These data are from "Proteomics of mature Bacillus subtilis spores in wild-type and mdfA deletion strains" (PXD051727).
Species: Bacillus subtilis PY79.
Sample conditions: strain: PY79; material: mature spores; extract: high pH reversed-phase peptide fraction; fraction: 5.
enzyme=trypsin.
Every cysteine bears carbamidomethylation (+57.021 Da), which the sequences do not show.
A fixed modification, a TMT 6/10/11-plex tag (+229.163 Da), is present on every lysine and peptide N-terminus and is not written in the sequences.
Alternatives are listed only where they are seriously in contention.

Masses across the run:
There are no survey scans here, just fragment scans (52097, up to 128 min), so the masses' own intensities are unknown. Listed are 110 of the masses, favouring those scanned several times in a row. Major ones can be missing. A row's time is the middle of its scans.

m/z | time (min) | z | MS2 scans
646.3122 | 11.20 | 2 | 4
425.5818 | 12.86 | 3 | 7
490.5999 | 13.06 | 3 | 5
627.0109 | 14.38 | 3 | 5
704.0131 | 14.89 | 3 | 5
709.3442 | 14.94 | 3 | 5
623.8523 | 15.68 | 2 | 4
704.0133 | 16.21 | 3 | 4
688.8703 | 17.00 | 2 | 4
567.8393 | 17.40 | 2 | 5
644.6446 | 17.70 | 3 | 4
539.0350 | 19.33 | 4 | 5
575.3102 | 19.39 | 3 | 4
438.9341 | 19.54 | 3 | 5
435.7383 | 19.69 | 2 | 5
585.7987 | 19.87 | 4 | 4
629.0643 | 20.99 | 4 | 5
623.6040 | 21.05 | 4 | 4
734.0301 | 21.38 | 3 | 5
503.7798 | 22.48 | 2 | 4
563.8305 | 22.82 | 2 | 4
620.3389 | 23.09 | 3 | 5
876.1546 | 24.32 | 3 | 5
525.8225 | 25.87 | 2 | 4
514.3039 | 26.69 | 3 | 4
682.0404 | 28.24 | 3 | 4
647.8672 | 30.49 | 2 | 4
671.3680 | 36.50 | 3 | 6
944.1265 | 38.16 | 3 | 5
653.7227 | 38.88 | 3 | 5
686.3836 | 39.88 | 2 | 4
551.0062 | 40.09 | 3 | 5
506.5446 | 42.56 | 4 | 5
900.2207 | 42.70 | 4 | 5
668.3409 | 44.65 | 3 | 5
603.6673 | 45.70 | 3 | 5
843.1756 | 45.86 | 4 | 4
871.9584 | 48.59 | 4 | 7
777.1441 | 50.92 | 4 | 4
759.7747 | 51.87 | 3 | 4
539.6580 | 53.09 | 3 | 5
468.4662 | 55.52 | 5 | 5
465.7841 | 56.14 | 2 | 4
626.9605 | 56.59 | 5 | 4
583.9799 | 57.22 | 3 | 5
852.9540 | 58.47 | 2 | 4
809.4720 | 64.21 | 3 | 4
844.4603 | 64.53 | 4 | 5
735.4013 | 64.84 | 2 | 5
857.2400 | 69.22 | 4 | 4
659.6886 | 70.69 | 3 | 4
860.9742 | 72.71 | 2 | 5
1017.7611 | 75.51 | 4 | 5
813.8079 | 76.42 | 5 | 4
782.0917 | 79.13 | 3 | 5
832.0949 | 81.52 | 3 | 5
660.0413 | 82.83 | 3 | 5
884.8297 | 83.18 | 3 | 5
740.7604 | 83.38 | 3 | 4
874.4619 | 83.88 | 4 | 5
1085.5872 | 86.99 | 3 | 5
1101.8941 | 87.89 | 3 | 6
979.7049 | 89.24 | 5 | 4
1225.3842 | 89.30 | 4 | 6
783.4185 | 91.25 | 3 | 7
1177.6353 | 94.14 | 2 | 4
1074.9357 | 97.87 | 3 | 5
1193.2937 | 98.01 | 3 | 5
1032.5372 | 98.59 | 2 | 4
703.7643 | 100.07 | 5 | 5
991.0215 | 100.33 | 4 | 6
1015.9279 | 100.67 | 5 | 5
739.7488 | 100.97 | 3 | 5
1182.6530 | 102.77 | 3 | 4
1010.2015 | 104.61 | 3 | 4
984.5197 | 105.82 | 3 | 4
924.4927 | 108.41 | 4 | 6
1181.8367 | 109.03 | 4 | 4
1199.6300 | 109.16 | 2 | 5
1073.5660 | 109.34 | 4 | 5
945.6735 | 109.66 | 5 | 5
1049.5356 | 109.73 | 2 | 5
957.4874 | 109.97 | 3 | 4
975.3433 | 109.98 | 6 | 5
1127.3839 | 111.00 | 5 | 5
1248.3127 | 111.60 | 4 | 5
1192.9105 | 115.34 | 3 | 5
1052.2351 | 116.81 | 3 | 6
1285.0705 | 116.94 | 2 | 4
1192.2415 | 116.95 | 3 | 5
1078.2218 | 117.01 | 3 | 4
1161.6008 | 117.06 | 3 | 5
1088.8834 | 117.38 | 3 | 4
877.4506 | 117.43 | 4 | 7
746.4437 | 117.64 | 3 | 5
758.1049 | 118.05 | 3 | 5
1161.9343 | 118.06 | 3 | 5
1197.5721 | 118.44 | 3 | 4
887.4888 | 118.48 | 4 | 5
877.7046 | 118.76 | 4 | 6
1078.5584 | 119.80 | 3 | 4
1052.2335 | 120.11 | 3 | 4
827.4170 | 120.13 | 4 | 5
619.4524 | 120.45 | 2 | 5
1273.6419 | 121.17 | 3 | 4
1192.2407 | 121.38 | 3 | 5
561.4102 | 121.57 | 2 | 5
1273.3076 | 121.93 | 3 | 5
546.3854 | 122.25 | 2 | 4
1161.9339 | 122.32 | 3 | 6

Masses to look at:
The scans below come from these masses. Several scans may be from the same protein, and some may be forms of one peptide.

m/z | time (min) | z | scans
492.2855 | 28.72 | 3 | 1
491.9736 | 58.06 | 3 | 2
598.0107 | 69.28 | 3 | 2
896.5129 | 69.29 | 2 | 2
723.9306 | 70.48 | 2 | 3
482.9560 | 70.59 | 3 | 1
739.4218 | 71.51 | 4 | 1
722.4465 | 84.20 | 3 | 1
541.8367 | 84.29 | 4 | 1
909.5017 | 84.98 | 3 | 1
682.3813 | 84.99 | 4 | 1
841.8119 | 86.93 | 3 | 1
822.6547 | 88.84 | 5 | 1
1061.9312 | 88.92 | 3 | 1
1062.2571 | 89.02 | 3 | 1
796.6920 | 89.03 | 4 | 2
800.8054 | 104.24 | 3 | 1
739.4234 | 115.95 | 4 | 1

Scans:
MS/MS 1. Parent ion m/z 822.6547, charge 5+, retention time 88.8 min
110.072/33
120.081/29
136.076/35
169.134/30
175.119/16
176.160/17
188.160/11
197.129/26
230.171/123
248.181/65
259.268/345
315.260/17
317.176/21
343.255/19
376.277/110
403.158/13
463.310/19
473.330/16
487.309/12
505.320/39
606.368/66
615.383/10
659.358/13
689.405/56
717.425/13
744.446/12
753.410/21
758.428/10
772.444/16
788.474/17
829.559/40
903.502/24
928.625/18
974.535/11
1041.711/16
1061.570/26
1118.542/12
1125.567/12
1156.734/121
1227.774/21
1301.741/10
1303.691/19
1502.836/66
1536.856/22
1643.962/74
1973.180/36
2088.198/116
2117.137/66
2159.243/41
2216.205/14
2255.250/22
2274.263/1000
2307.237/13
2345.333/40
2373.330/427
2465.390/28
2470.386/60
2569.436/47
Peptide: LKEVLDACDIKDADVPVISNVSADVM(+15.99)TEK at M+2 (prob. 0.90) or LKEVLDACDIKDADVPVISN(+0.98)VSADVM(+15.99)TEK at M+1 (prob. 0.10)
Interpreted peaks (first sequence): b14 at 2274.263 | b15 at 2373.330 | intact tag at 230.171 | b6 at 1156.734 | b12 at 2088.198 | y1 at 376.277 | b9 at 1502.836 | y3 at 606.368 | b16 at 2470.386 | y4-CH4SO at 689.405 | b17 at 2569.436 | b13 at 2159.243 | a15 at 2345.333 | b3 at 829.559 | y2 at 505.320 | b11 at 1973.180 | internal VP-CO at 169.134 | internal VP at 197.129 | y8-CH4SO at 1061.570 | y6-CH4SO at 903.502 | b7 at 1227.774 | y4 at 753.410 | b1 at 343.255 | b4 at 928.625 | y5-CH4SO at 788.474 | a1 at 315.260 | b5 at 1041.711 | internal KDAD at 659.358 | y2-H2O at 487.309 | y8 at 1125.567 | y7-CH4SO at 974.535

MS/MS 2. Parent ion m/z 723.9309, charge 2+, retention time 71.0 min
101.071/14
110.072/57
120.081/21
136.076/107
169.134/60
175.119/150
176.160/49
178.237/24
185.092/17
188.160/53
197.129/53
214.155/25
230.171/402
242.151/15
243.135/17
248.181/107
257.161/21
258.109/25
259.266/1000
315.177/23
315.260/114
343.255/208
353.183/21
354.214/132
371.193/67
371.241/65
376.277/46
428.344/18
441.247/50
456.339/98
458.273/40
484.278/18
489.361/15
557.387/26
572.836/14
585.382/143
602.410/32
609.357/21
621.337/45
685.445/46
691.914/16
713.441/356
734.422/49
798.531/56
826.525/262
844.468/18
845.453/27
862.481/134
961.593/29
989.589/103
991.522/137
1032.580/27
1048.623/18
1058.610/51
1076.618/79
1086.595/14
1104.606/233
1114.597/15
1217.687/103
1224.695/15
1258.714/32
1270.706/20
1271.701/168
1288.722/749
Peptide: LIEQLYSPVR (prob. 0.99)
Interpreted peaks: intact tag at 230.171 | b4 at 713.441 | b5 at 826.525 | y9 at 1104.606 | b1 at 343.255 | y1 at 175.119 | b3 at 585.382 | y8 at 991.522 | y7 at 862.481 | y3-NH3 at 354.214 | a1 at 315.260 | Imm-Y at 136.076 | b6 at 989.589 | b2 at 456.339 | b7 at 1076.618 | internal IEQ at 371.193 | y3 at 371.241 | internal PV-CO at 169.134 | a5 at 798.531 | internal PV at 197.129 | b7-H2O at 1058.610 | y4-NH3 at 441.247 | y6 at 734.422 | a4 at 685.445 | y5 at 621.337 | y4 at 458.273 | a6 at 961.593 | y7-NH3 at 845.453 | a3 at 557.387 | internal EQ at 258.109 | internal QL-CO at 214.155 | y2-NH3 at 257.161 | internal IEQ-H2O at 353.183 | a2 at 428.344 | a7 at 1048.623 | internal IEQL at 484.278 | y7-H2O at 844.468 | internal SP at 185.092 | internal IE at 243.135 | internal QL at 242.151 | y9-H2O at 1086.595 | Imm-Q at 101.071

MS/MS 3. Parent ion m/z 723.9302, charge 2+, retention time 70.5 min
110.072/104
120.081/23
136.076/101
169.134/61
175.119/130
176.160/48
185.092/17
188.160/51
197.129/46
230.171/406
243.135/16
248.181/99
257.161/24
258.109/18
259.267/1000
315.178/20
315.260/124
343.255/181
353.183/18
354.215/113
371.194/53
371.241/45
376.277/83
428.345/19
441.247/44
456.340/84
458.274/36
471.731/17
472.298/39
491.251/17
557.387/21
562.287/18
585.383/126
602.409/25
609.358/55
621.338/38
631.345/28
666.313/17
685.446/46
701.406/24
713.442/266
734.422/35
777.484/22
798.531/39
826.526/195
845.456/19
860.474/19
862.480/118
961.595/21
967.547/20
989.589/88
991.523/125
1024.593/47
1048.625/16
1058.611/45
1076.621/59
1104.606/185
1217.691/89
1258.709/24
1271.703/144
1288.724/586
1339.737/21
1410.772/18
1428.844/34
The same precursor as scan 2. The peaks in common include scan 2's y1, y3, y4, y5, y6, y7, y8 and y9.
Peptide: LIEQLYSPVR (prob. 0.99)
Interpreted peaks: intact tag at 230.171 | b4 at 713.442 | b5 at 826.526 | y9 at 1104.606 | b1 at 343.255 | y1 at 175.119 | b3 at 585.383 | y8 at 991.523 | a1 at 315.260 | y7 at 862.480 | y3-NH3 at 354.215 | Imm-Y at 136.076 | b6 at 989.589 | b2 at 456.340 | b7 at 1076.621 | internal IEQ at 371.194 | a4 at 685.446 | y3 at 371.241 | b7-H2O at 1058.611 | y4-NH3 at 441.247 | a5 at 798.531 | y5 at 621.338 | y4 at 458.274 | y6 at 734.422 | y2-NH3 at 257.161 | a3 at 557.387 | a6 at 961.595 | a2 at 428.345 | y7-NH3 at 845.456 | internal IEQ-H2O at 353.183 | a7 at 1048.625

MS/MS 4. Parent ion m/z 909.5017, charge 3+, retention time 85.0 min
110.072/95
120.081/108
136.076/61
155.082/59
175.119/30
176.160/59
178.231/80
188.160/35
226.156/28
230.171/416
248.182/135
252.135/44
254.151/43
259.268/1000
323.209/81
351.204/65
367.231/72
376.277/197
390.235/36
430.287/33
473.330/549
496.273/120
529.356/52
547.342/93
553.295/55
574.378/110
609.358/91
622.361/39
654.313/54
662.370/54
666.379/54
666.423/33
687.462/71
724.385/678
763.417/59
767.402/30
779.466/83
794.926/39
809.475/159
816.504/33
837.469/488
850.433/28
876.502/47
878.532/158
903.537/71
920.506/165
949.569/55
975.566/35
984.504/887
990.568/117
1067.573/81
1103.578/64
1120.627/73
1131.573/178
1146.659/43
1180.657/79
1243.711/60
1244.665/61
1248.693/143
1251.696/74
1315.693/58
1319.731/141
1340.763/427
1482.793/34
Peptide: HEIDIM(+15.99)FLAAPPGVSSELTPK (prob. 0.99)
Interpreted peaks: b6 at 984.504 | b4 at 724.385 | y2 at 473.330 | b5 at 837.469 | y11 at 1340.763 | intact tag at 230.171 | y1 at 376.277 | b7 at 1131.573 | b6-CH4SO at 920.506 | a5 at 809.475 | b2 at 496.273 | y7 at 990.568 | y3 at 574.378 | Imm-F at 120.081 | Imm-H at 110.072 | b3 at 609.358 | b7-CH4SO at 1067.573 | b8-CH4SO at 1180.657 | b9-CH4SO at 1251.696 | b1 at 367.231 | y6 at 903.537 | y4 at 687.462 | internal PPGV at 351.204 | a7 at 1103.578 | b8 at 1244.665 | y10 at 1243.711 | internal PG at 155.082 | b9 at 1315.693 | y11-NH3++ at 662.370 | internal PPG at 252.135 | y9 at 1146.659 | internal PGV at 254.151 | y10++ at 622.361 | y5 at 816.504

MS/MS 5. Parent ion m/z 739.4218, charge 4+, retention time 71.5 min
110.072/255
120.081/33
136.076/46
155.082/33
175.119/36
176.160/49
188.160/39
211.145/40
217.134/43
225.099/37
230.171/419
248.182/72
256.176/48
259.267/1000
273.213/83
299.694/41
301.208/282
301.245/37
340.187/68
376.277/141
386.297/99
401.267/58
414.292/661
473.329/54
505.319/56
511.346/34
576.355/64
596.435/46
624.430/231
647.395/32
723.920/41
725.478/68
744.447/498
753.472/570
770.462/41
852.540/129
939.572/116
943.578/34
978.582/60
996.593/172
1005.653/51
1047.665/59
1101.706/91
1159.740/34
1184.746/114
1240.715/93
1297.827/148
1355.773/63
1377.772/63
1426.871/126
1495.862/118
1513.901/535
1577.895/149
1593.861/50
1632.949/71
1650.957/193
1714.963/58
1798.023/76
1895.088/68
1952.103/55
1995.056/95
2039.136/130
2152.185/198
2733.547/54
Peptide: AIPLEVSGPFHSELM(+15.99)KPAAEK (prob. 0.99)
Interpreted peaks: b2 at 414.292 | b5 at 753.472 | y10-CH4SO at 1513.901 | y5 at 744.447 | intact tag at 230.171 | b1 at 301.208 | Imm-H at 110.072 | b4 at 624.430 | y11-CH4SO at 1650.957 | b8 at 996.593 | y10 at 1577.895 | y8-CH4SO at 1297.827 | y1 at 376.277 | y15-CH4SO at 2039.136 | b6 at 852.540 | y9-CH4SO at 1426.871 | b7 at 939.572 | y7-CH4SO at 1184.746 | a2 at 386.297 | b10 at 1240.715 | y6 at 1101.706 | a1 at 273.213 | y12-CH4SO at 1798.023 | a5 at 725.478 | internal PLE at 340.187 | y13-CH4SO at 1895.088 | y3 at 576.355 | b11 at 1377.772 | b8-H2O at 978.582 | y11 at 1714.963 | y2 at 505.319 | y14-CH4SO at 1952.103 | b13 at 1593.861 | a4 at 596.435 | internal IP at 211.145 | internal HS at 225.099 | b3 at 511.346 | Imm-F at 120.081 | internal GP at 155.082 | y4 at 647.395

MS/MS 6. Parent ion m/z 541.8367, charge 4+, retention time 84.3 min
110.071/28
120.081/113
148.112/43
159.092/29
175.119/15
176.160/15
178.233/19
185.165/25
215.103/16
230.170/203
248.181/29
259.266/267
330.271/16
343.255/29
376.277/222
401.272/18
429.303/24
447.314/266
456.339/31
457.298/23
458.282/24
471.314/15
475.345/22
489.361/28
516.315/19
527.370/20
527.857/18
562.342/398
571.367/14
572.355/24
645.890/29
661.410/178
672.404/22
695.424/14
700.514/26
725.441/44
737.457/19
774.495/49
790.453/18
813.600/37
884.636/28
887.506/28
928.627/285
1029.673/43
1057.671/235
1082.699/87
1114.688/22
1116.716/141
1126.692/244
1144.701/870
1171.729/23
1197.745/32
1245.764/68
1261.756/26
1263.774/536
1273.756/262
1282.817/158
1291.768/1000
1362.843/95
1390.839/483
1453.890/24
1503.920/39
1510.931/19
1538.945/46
Peptide: KLLDESFVIVDAK (prob. 0.98)
Interpreted peaks: b7 at 1291.768 | b6 at 1144.701 | a7 at 1263.774 | b8 at 1390.839 | y3 at 562.342 | b4 at 928.627 | y2 at 447.314 | b7-H2O at 1273.756 | b6-H2O at 1126.692 | b5 at 1057.671 | y1 at 376.277 | intact tag at 230.170 | y4 at 661.410 | Imm-F at 120.081 | a8 at 1362.843 | y5 at 774.495 | a5 at 1029.673 | b9 at 1503.920 | b3 at 813.600 | b2 at 700.514 | y2-H2O at 429.303 | internal VD at 215.103

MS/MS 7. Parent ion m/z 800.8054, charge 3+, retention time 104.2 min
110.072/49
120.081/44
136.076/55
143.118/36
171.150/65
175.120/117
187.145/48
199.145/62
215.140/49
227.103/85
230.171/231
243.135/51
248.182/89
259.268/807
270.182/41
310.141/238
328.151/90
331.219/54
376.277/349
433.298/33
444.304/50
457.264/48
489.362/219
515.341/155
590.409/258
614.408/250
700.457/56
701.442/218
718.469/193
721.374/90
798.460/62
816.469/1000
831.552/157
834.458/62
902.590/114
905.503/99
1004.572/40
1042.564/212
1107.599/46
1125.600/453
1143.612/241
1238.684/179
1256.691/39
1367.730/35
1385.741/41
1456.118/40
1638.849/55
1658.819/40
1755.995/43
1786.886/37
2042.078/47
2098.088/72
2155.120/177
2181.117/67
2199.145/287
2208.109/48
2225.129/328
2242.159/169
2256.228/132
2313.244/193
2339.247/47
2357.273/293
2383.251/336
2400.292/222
Peptide: TIAVSDPETIELAIQTLK (prob. 0.99)
Interpreted peaks: b6 at 816.469 | b9-H2O at 1125.600 | y1 at 376.277 | y3 at 590.409 | b4 at 614.408 | b9 at 1143.612 | internal PET-H2O at 310.141 | intact tag at 230.171 | y2 at 489.362 | b5 at 701.442 | b8 at 1042.564 | y4 at 718.469 | b10-H2O at 1238.684 | y5 at 831.552 | b3 at 515.341 | y6 at 902.590 | internal PET at 328.151 | internal PE at 227.103 | b6-H2O at 798.460 | y4-H2O at 700.457 | b1 at 331.219 | internal IE at 243.135 | b2 at 444.304 | internal TI at 215.140 | internal TI-CO at 187.145 | internal TIEL at 457.264 | b11 at 1385.741 | b10 at 1256.691 | b11-H2O at 1367.730

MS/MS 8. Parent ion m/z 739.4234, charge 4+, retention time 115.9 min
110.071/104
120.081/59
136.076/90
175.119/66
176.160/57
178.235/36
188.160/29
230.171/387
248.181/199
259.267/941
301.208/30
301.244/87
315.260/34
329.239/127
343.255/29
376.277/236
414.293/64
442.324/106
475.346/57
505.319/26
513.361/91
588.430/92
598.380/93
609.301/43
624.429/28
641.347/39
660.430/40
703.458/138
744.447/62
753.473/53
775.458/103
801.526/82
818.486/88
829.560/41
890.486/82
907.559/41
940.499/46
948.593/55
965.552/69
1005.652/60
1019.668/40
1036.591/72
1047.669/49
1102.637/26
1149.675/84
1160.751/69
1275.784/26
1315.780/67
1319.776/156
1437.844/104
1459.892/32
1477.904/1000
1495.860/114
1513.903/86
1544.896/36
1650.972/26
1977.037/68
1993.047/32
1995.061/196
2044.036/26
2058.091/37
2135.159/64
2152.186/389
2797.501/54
The same precursor as scan 5, but 44 min later. Recurring here: that scan's b1, b2, b4, b5, y1, y2 and y5.
Peptide: AIPLEVSGPFHSELM(+15.99)KPAAEK (prob. 0.90)
Interpreted peaks: intact tag at 230.171 | y1 at 376.277 | Imm-H at 110.071 | y10-CH4SO at 1513.903 | b2 at 414.293 | y5 at 744.447 | Imm-F at 120.081 | b5 at 753.473 | b1 at 301.208 | b4 at 624.429 | y2 at 505.319 | y11-CH4SO at 1650.972

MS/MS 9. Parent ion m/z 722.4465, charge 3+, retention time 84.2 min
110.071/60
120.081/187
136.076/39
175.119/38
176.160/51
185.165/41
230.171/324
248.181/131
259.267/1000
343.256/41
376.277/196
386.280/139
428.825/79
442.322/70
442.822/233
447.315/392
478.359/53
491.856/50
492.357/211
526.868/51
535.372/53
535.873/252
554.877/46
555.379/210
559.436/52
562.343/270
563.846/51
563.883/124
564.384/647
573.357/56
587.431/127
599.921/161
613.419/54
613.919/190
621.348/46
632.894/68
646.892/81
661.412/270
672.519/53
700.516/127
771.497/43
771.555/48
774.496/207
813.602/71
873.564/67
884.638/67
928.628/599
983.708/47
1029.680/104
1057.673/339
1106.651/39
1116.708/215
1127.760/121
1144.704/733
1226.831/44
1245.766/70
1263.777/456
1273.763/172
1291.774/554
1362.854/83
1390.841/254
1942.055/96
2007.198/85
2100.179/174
Peptide: KLLDESFVIVDAK at M+1 (prob. 0.99)
Interpreted peaks: b6 at 1144.704 | b4 at 928.628 | b7 at 1291.774 | a7 at 1263.777 | y2 at 447.315 | b5 at 1057.673 | intact tag at 230.171 | y3 at 562.343 | y4 at 661.412 | b8 at 1390.841 | a6 at 1116.708 | y5 at 774.496 | y1 at 376.277 | Imm-F at 120.081 | b7-H2O at 1273.763 | b1 at 587.431 | b2 at 700.516 | a5 at 1029.680 | a8 at 1362.854 | b3 at 813.602 | y6 at 873.564 | a2 at 672.519 | a1 at 559.436 | b6-H2O++ at 563.846

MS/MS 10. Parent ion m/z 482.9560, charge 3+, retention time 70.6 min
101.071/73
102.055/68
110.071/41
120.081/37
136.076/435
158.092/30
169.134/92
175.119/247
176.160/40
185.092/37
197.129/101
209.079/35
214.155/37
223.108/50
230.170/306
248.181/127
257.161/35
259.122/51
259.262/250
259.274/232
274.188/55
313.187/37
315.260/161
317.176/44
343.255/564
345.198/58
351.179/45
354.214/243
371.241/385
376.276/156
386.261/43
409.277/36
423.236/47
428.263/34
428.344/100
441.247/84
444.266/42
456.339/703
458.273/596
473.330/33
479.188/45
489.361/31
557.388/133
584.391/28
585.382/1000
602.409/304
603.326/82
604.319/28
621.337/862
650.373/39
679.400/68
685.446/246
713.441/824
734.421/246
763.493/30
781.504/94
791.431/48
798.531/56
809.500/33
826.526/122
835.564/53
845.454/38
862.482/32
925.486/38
Same neutral mass as scan 3, in a different charge state and at about the same time. Shared peaks include that scan's b4, b5, y1, y3, y4, y5, y6 and y7.
Peptide: LIEQLYSPVR (prob. 0.99)
Interpreted peaks: b3 at 585.382 | y5 at 621.337 | b4 at 713.441 | b2 at 456.339 | y4 at 458.273 | b1 at 343.255 | Imm-Y at 136.076 | y3 at 371.241 | intact tag at 230.170 | y1 at 175.119 | a4 at 685.446 | y6 at 734.421 | y3-NH3 at 354.214 | a1 at 315.260 | a3 at 557.388 | b5 at 826.526 | internal PV at 197.129 | a2 at 428.344 | internal PV-CO at 169.134 | y4-NH3 at 441.247 | y5-H2O at 603.326 | Imm-Q at 101.071 | Imm-E at 102.055 | a5 at 798.531 | y2 at 274.188 | y7-NH3 at 845.454 | internal SP at 185.092 | y2-NH3 at 257.161 | b5-NH3 at 809.500 | y7 at 862.482 | y1-NH3 at 158.092

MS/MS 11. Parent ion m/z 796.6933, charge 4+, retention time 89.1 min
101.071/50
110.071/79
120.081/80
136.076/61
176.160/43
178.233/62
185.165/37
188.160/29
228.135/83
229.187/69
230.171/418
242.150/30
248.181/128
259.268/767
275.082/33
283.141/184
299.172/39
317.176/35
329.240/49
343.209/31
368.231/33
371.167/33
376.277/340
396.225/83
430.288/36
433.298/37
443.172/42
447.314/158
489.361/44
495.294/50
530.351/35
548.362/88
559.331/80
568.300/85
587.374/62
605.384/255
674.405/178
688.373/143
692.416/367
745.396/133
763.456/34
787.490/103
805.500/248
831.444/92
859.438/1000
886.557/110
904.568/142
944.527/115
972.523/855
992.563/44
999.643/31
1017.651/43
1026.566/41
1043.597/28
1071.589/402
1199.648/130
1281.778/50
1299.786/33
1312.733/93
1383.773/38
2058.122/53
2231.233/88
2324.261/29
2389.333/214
Peptide: VTEEGNLVQLANLNCPGQIVISGTAK (prob. 0.99)
Interpreted peaks: b6 at 859.438 | b7 at 972.523 | intact tag at 230.171 | b8 at 1071.589 | y5 at 692.416 | y1 at 376.277 | y4 at 605.384 | y6 at 805.500 | internal PGQ at 283.141 | y5-H2O at 674.405 | y2 at 447.314 | b4 at 688.373 | y7 at 904.568 | b5 at 745.396 | b9 at 1199.648 | a7 at 944.527 | y7-H2O at 886.557 | y6-H2O at 787.490 | b10 at 1312.733 | a6 at 831.444 | y3 at 548.362 | internal NL at 228.135 | internal PGQI at 396.225 | b3 at 559.331 | y4-H2O at 587.374 | internal PGQIV at 495.294 | Imm-Q at 101.071 | y11-H2O at 1281.778 | b1 at 329.240 | y8 at 1017.651 | internal CPGQ at 443.172 | internal LAN at 299.172 | b11 at 1383.773 | b2 at 430.288 | y3-H2O at 530.351 | internal NC at 275.082 | y11 at 1299.786 | y8-H2O at 999.643 | internal QL at 242.150 | a8 at 1043.597

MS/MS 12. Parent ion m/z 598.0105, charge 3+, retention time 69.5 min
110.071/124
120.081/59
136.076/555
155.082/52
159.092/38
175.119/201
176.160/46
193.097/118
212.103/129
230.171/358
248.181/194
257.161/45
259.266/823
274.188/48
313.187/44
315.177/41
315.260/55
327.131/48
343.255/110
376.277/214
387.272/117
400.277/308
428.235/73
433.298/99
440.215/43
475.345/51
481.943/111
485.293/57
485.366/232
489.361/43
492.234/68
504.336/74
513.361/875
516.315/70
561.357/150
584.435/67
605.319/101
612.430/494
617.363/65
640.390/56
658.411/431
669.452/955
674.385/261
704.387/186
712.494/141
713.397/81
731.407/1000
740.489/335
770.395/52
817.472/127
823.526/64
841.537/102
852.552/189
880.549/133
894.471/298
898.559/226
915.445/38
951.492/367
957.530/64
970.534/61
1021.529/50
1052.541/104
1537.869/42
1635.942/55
Peptide: IGIVGATGYGGTELVR (prob. 0.99)
Interpreted peaks: y7 at 731.407 | b5 at 669.452 | b3 at 513.361 | Imm-Y at 136.076 | b4 at 612.430 | y9 at 951.492 | intact tag at 230.171 | b6 at 740.489 | b2 at 400.277 | y8 at 894.471 | y6 at 674.385 | a3 at 485.366 | b8 at 898.559 | y1 at 175.119 | a6 at 712.494 | b8-H2O at 880.549 | y3 at 387.272 | b1 at 343.255 | y10 at 1052.541 | b7 at 841.537 | y7-H2O at 713.397 | y4 at 516.315 | a4 at 584.435 | y5 at 617.363 | b7-H2O at 823.526 | a1 at 315.260 | y2 at 274.188 | y2-NH3 at 257.161

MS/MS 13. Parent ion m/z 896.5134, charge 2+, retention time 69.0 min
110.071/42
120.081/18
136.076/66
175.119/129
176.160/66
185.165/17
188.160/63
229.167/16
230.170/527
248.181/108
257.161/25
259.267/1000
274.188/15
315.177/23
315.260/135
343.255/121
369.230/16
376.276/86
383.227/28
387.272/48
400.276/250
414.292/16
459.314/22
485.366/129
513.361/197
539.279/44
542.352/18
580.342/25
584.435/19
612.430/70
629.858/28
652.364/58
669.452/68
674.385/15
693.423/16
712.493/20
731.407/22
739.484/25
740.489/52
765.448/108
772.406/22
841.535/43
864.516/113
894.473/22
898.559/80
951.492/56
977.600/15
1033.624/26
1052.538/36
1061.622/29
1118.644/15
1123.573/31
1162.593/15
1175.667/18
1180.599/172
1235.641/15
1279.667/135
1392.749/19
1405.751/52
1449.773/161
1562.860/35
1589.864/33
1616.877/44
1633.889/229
The same neutral mass as scan 12, in a different charge state and at about the same time. Shared peaks include scan 12's y1, y2, y3, y6, y7, y8, y9 and y10.
Peptide: IGIVGATGYGGTELVR (prob. 0.99)
Interpreted peaks: intact tag at 230.170 | b2 at 400.276 | b3 at 513.361 | y12 at 1180.599 | y15 at 1449.773 | a1 at 315.260 | y13 at 1279.667 | y1 at 175.119 | a3 at 485.366 | b1 at 343.255 | b8 at 898.559 | b4 at 612.430 | b5 at 669.452 | Imm-Y at 136.076 | y9 at 951.492 | b13 at 1405.751 | b6 at 740.489 | y3 at 387.272 | b7 at 841.535 | y10 at 1052.538 | y11 at 1123.573 | b9 at 1061.622 | a9 at 1033.624 | y2-NH3 at 257.161 | y8 at 894.473 | y7 at 731.407 | a6 at 712.493 | a4 at 584.435 | y14 at 1392.749 | b11 at 1175.667 | y12-H2O at 1162.593 | y2 at 274.188 | b10 at 1118.644 | y6 at 674.385

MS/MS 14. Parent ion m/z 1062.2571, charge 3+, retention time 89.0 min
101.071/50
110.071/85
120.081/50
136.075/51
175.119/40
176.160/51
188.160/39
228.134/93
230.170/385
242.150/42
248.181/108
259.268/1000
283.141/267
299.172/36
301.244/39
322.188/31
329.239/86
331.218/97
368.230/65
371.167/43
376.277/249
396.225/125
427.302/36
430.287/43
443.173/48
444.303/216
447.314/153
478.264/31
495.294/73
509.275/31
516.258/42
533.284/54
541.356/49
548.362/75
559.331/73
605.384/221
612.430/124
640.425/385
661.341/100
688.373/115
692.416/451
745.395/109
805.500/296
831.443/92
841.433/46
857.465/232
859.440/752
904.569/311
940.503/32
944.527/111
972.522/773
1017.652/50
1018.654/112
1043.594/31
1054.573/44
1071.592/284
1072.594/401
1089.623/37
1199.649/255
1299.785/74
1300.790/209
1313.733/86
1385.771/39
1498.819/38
Peptide: VTEEGNLVQLANLNCPGQIVISGTAK at M+1 (prob. 0.85) or VTEEGNLVQLAN(+0.98)LNCPGQIVISGTAK (prob. 0.10)
Interpreted peaks (first sequence): b7 at 972.522 | b6 at 859.440 | y5 at 692.416 | b8 M+1 at 1072.594 | intact tag at 230.170 | y7 at 904.569 | y6 at 805.500 | b8 at 1071.592 | internal PGQ at 283.141 | b9 at 1199.649 | y1 at 376.277 | y4 at 605.384 | y11 M+1 at 1300.790 | y2 at 447.314 | internal PGQI at 396.225 | b4 at 688.373 | y8 M+1 at 1018.654 | a7 at 944.527 | b5 at 745.395 | internal NL at 228.134 | a6 at 831.443 | b1 at 329.239 | y3 at 548.362 | y11 at 1299.785 | internal PGQIV at 495.294 | b3 at 559.331 | Imm-Q at 101.071 | y8 at 1017.652 | internal CPGQ at 443.173 | b6-H2O at 841.433 | b8-NH3 at 1054.573 | b2 at 430.287 | internal QL at 242.150 | a1 at 301.244 | internal LAN at 299.172 | a8 at 1043.594

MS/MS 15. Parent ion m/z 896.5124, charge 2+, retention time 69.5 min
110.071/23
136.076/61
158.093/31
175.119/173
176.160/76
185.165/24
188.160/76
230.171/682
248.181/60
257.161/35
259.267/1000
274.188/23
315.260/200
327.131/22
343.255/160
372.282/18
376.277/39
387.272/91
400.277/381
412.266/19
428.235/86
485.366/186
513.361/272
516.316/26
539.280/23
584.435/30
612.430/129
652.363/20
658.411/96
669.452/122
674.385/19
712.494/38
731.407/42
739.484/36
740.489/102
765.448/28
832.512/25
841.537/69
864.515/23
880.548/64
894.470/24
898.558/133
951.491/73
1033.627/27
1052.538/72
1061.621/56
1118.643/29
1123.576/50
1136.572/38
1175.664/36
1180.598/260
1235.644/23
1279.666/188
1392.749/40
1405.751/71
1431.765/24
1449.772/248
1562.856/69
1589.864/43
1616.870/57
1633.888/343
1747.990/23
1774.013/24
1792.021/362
Same neutral mass as scan 12, at another charge and at about the same time. Shared peaks include scan 12's y2, y3, y4, y6, y7, y8, y9 and y10.
Peptide: IGIVGATGYGGTELVR (prob. 0.99)
Interpreted peaks: intact tag at 230.171 | b2 at 400.277 | parent at 1792.021 | b3 at 513.361 | y12 at 1180.598 | y15 at 1449.772 | a1 at 315.260 | y13 at 1279.666 | a3 at 485.366 | y1 at 175.119 | b1 at 343.255 | b8 at 898.558 | b4 at 612.430 | b5 at 669.452 | b6 at 740.489 | y3 at 387.272 | y9 at 951.491 | y10 at 1052.538 | b13 at 1405.751 | b7 at 841.537 | b8-H2O at 880.548 | Imm-Y at 136.076 | b9 at 1061.621 | y11 at 1123.576 | y7 at 731.407 | y14 at 1392.749 | a6 at 712.494 | b11 at 1175.664 | y2-NH3 at 257.161 | y1-NH3 at 158.093 | a4 at 584.435 | b10 at 1118.643 | a9 at 1033.627 | y4 at 516.316 | y8 at 894.470 | y15-H2O at 1431.765 | y2 at 274.188 | y6 at 674.385 | a2 at 372.282

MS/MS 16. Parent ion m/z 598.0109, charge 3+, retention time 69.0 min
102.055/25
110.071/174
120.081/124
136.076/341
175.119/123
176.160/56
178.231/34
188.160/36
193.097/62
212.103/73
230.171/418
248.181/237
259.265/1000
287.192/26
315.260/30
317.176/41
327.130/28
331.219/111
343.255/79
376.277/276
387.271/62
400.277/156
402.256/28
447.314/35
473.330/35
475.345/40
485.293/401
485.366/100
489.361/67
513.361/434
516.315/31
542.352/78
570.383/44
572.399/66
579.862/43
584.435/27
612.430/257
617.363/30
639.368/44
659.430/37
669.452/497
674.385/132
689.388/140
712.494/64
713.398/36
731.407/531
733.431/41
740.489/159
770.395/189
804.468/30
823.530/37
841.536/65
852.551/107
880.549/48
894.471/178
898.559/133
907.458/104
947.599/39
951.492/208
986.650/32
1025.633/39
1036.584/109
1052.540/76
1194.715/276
The same neutral mass as scan 15, in a different charge state. Recurring here: that scan's y1, y3, y4, y6, y7, y8, y9 and y10.
Peptide: IGIVGATGYGGTELVR (prob. 0.99)
Interpreted peaks: y7 at 731.407 | b5 at 669.452 | b3 at 513.361 | intact tag at 230.171 | Imm-Y at 136.076 | b4 at 612.430 | y9 at 951.492 | y8 at 894.471 | b6 at 740.489 | b2 at 400.277 | b8 at 898.559 | y6 at 674.385 | y1 at 175.119 | a3 at 485.366 | b1 at 343.255 | y10 at 1052.540 | b7 at 841.536 | a6 at 712.494 | y3 at 387.271 | b8-H2O at 880.549 | b7-H2O at 823.530 | y7-H2O at 713.398 | y4 at 516.315 | a1 at 315.260 | y5 at 617.363 | a4 at 584.435 | Imm-E at 102.055

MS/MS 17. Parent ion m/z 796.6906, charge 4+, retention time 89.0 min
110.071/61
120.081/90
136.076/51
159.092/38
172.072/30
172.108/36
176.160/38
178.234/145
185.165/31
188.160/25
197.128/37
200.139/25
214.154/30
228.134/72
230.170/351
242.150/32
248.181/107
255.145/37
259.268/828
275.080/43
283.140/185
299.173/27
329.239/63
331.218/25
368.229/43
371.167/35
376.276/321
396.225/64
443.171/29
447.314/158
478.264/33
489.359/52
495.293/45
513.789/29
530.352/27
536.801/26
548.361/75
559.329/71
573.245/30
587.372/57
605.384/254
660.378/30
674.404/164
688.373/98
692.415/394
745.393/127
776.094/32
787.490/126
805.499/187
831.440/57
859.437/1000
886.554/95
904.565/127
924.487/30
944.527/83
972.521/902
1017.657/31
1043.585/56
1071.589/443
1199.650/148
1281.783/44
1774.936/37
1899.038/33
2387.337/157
The same precursor as scan 11 and at about the same time. The peaks in common include that scan's y1, y2, y3, y4, y5, y6, y7 and y8.
Peptide: VTEEGNLVQLANLNCPGQIVISGTAK (prob. 0.99)
Interpreted peaks: b6 at 859.437 | b7 at 972.521 | b8 at 1071.589 | y5 at 692.415 | intact tag at 230.170 | y1 at 376.276 | y4 at 605.384 | y6 at 805.499 | internal PGQ at 283.140 | y5-H2O at 674.404 | y2 at 447.314 | b9 at 1199.650 | b5 at 745.393 | y7 at 904.565 | y6-H2O at 787.490 | b4 at 688.373 | y7-H2O at 886.554 | a7 at 944.527 | y3 at 548.361 | internal NL at 228.134 | b3 at 559.329 | internal PGQI at 396.225 | b1 at 329.239 | y4-H2O at 587.372 | a6 at 831.440 | internal PGQIV at 495.293 | y11-H2O at 1281.783 | internal NC at 275.080 | internal QL at 242.150 | y8 at 1017.657 | internal GN at 172.072 | internal QL-CO at 214.154 | a4 at 660.378 | internal CPGQ at 443.171 | y3-H2O at 530.352 | internal LAN at 299.173 | internal NL-CO at 200.139

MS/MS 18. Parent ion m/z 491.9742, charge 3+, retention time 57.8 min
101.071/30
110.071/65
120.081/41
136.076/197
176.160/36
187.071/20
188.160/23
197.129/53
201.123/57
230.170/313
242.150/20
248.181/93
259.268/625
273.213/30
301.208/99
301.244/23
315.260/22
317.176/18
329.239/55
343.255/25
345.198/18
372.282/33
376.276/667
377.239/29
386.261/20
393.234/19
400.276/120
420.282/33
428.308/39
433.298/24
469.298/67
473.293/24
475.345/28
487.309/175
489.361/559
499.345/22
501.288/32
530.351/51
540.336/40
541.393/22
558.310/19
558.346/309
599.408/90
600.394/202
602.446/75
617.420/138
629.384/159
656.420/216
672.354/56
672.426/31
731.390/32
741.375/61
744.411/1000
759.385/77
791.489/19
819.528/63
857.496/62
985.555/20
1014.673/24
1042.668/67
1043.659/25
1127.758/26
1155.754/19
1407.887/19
Peptide: AVSAADLQLK (prob. 0.70) or AVSAADIQLK (prob. 0.30)
Interpreted peaks (first sequence): b6 at 744.411 | y1 at 376.276 | y2 at 489.361 | intact tag at 230.170 | b4 at 558.346 | y3-NH3 at 600.394 | b3 at 487.309 | b5 at 629.384 | y3 at 617.420 | b2 at 400.276 | b1 at 301.208 | y3-H2O at 599.408 | b3-H2O at 469.298 | b7 at 857.496 | a4 at 530.351 | b4-H2O at 540.336 | a2 at 372.282 | Imm-Q at 101.071 | a1 at 273.213 | internal LQ at 242.150 | b8 at 985.555 | internal AD at 187.071

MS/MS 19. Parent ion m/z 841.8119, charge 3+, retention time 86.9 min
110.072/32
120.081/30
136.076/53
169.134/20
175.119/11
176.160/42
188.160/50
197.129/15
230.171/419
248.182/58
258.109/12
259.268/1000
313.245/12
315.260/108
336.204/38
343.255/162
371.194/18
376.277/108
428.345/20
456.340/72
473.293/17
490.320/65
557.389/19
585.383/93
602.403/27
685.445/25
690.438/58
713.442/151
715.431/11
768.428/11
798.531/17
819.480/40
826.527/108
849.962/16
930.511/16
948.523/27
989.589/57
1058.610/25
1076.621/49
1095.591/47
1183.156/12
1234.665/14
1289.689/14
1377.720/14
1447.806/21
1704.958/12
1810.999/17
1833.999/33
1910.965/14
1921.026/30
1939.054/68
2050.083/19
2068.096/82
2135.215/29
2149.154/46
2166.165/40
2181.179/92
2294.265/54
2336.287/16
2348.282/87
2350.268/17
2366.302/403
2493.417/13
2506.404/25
Relative to scan 2, this peptide measures about 1076.57 Da heavier. Shared peaks include scan 2's b1, b2, b3, b4, b5, b6 and b7. Shifted by that mass: scan 2's y3 to 1447.806 (y10 here), y6 to 1810.999 (y13 here), y7 to 1939.054 (y14 here), y8 to 2068.096 (y15 here), y9 to 2181.179 (y16 here).
Peptide: LIEQLYSPVRFEESINK (prob. 0.99)
Interpreted peaks: intact tag at 230.171 | b1 at 343.255 | b4 at 713.442 | b5 at 826.527 | a1 at 315.260 | y1 at 376.277 | b3 at 585.383 | y16 at 2181.179 | y15 at 2068.096 | b2 at 456.340 | y14 at 1939.054 | y2 at 490.320 | y4 at 690.438 | b6 at 989.589 | Imm-Y at 136.076 | b7 at 1076.621 | y7 at 1095.591 | y5 at 819.480 | b13 at 1833.999 | b14 at 1921.026 | Imm-F at 120.081 | y6 at 948.523 | a4 at 685.445 | b7-H2O at 1058.610 | y10 at 1447.806 | a2 at 428.345 | y15-H2O at 2050.083 | a3 at 557.389 | internal IEQ at 371.194 | y2-NH3 at 473.293 | a5 at 798.531 | y13 at 1810.999 | y6-H2O at 930.511 | y8-NH3 at 1234.665 | b12 at 1704.958

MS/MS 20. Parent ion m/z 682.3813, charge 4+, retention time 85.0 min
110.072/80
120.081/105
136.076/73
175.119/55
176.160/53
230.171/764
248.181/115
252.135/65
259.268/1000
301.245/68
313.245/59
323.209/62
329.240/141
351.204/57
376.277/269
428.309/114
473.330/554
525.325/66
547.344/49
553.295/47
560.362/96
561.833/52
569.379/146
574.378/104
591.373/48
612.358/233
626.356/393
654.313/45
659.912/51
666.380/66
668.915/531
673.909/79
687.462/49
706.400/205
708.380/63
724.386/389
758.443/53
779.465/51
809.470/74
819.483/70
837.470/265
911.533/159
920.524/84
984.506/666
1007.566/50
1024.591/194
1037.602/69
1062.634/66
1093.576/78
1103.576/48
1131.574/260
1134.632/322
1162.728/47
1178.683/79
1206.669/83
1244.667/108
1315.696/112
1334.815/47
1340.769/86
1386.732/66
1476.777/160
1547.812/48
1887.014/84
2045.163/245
Same neutral mass as scan 4, at another charge and at about the same time. Shared peaks include scan 4's b7, b8, b9, y1, y2, y3, y4 and y11.
Peptide: HEIDIM(+15.99)FLAAPPGVSSELTPK (prob. 0.90)
Interpreted peaks: intact tag at 230.171 | b6 at 984.506 | y2 at 473.330 | b4 at 724.386 | y1 at 376.277 | b5 at 837.470 | b7 at 1131.574 | y12++ at 706.400 | b9 at 1315.696 | b8 at 1244.667 | Imm-F at 120.081 | y3 at 574.378 | y11 at 1340.769 | Imm-H at 110.072 | a5 at 809.470 | parent-CH4SO++++ at 666.380 | b10 at 1386.732 | internal PPG at 252.135 | internal PPGV at 351.204 | y4 at 687.462 | a7 at 1103.576

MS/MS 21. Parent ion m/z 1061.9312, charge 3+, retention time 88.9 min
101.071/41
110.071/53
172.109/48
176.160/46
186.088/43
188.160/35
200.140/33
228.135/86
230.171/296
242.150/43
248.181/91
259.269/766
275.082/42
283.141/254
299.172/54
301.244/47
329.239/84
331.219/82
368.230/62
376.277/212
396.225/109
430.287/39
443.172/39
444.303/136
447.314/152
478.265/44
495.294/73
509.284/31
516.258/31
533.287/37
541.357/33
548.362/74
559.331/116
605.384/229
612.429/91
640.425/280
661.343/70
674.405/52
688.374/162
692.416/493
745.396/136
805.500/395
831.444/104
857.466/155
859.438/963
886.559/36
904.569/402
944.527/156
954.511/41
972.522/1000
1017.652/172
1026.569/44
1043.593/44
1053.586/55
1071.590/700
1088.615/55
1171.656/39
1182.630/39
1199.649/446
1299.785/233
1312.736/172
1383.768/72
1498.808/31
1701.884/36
Same neutral mass as scan 11, at another charge and at about the same time. Shared peaks include scan 11's y2, y3, y4, y5, y6, y7, y8 and y11.
Peptide: VTEEGNLVQLANLNCPGQIVISGTAK (prob. 0.90)
Interpreted peaks: b7 at 972.522 | b6 at 859.438 | b8 at 1071.590 | y5 at 692.416 | b9 at 1199.649 | y7 at 904.569 | y6 at 805.500 | intact tag at 230.171 | internal PGQ at 283.141 | y11 at 1299.785 | y4 at 605.384 | y1 at 376.277 | y8 at 1017.652 | b10 at 1312.736 | b4 at 688.374 | a7 at 944.527 | y2 at 447.314 | b5 at 745.396 | b3 at 559.331 | internal PGQI at 396.225 | a6 at 831.444 | internal NL at 228.135 | b1 at 329.239 | y3 at 548.362 | internal PGQIV at 495.294 | b11 at 1383.768 | b8-H2O at 1053.586 | internal LAN at 299.172 | y5-H2O at 674.405 | a1 at 301.244 | a8 at 1043.593 | internal QL at 242.150 | internal AN at 186.088 | internal NC at 275.082 | b7-H2O at 954.511 | Imm-Q at 101.071 | b2 at 430.287 | internal CPGQ at 443.172 | a9 at 1171.656 | b9-NH3 at 1182.630 | y7-H2O at 886.559 | internal NL-CO at 200.140

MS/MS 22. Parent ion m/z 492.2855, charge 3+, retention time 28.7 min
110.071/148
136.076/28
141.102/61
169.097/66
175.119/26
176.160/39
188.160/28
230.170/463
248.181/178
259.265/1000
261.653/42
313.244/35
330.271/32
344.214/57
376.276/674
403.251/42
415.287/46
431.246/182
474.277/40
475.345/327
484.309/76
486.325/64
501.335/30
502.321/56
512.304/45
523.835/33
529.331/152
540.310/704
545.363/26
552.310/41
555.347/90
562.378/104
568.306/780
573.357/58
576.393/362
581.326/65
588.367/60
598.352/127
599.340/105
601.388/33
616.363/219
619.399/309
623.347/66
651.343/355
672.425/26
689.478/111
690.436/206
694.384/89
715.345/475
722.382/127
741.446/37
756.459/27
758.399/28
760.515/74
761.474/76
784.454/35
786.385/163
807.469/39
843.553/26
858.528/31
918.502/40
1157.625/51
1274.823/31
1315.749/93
Peptide: NSHM(+15.99)ALTVK (prob. 0.99)
Interpreted peaks: b3 at 568.306 | a3 at 540.310 | y1 at 376.276 | b4 at 715.345 | intact tag at 230.170 | y3 at 576.393 | b4-CH4SO at 651.343 | y2 at 475.345 | b2 at 431.246 | b5 at 786.385 | Imm-H at 110.071 | b5-CH4SO at 722.382 | y4 at 689.478 | y5 at 760.515 | b1 at 344.214 | a2 at 403.251 | y6-CH4SO at 843.553

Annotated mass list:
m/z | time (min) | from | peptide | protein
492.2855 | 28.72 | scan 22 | NSHM(+15.99)ALTVK | wprA
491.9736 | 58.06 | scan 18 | AVSAADLQLK (I or L uncertain) | wprA
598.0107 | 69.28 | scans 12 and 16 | IGIVGATGYGGTELVR | argC
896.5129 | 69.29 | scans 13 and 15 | IGIVGATGYGGTELVR | argC
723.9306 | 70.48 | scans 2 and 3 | LIEQLYSPVR | fabD
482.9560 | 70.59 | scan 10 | LIEQLYSPVR | fabD
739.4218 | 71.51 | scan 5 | AIPLEVSGPFHSELM(+15.99)KPAAEK | fabD
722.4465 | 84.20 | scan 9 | KLLDESFVIVDAK at M+1 | argC
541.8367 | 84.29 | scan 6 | KLLDESFVIVDAK | argC
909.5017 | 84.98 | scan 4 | HEIDIM(+15.99)FLAAPPGVSSELTPK | argC
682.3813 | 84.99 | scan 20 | HEIDIM(+15.99)FLAAPPGVSSELTPK | argC
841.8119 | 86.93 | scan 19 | LIEQLYSPVRFEESINK | fabD
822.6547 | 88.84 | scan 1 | LKEVLDACDIKDADVPVISNVSADVM(+15.99)TEK at M+2 | fabD
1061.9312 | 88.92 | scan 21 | VTEEGNLVQLANLNCPGQIVISGTAK | fabD
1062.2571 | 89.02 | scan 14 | VTEEGNLVQLANLNCPGQIVISGTAK at M+1 | fabD
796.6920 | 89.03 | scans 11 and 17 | VTEEGNLVQLANLNCPGQIVISGTAK | fabD
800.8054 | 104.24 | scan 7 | TIAVSDPETIELAIQTLK | fabD
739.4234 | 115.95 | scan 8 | AIPLEVSGPFHSELM(+15.99)KPAAEK | fabD

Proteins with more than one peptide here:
- Scans 1, 2, 3, 5, 7, 8, 10, 11, 14, 17, 19 and 21: 6 peptides of Malonyl CoA-acyl carrier protein transacylase (fabD, P71019). These scans cover residues 149-174, 191-240, 247-263 and 294-311 of its 317 residues.
- Scans 4, 6, 9, 12, 13, 15, 16 and 20: 3 peptides of N-acetyl-gamma-glutamyl-phosphate reductase (argC, P23715). These scans cover residues 3-18, 66-86 and 165-177 of its 345 residues.
- Scans 18 and 22: 2 peptides of Cell wall-associated protease (wprA, P54423). These scans cover residues 72-80 and 728-737 of its 894 residues.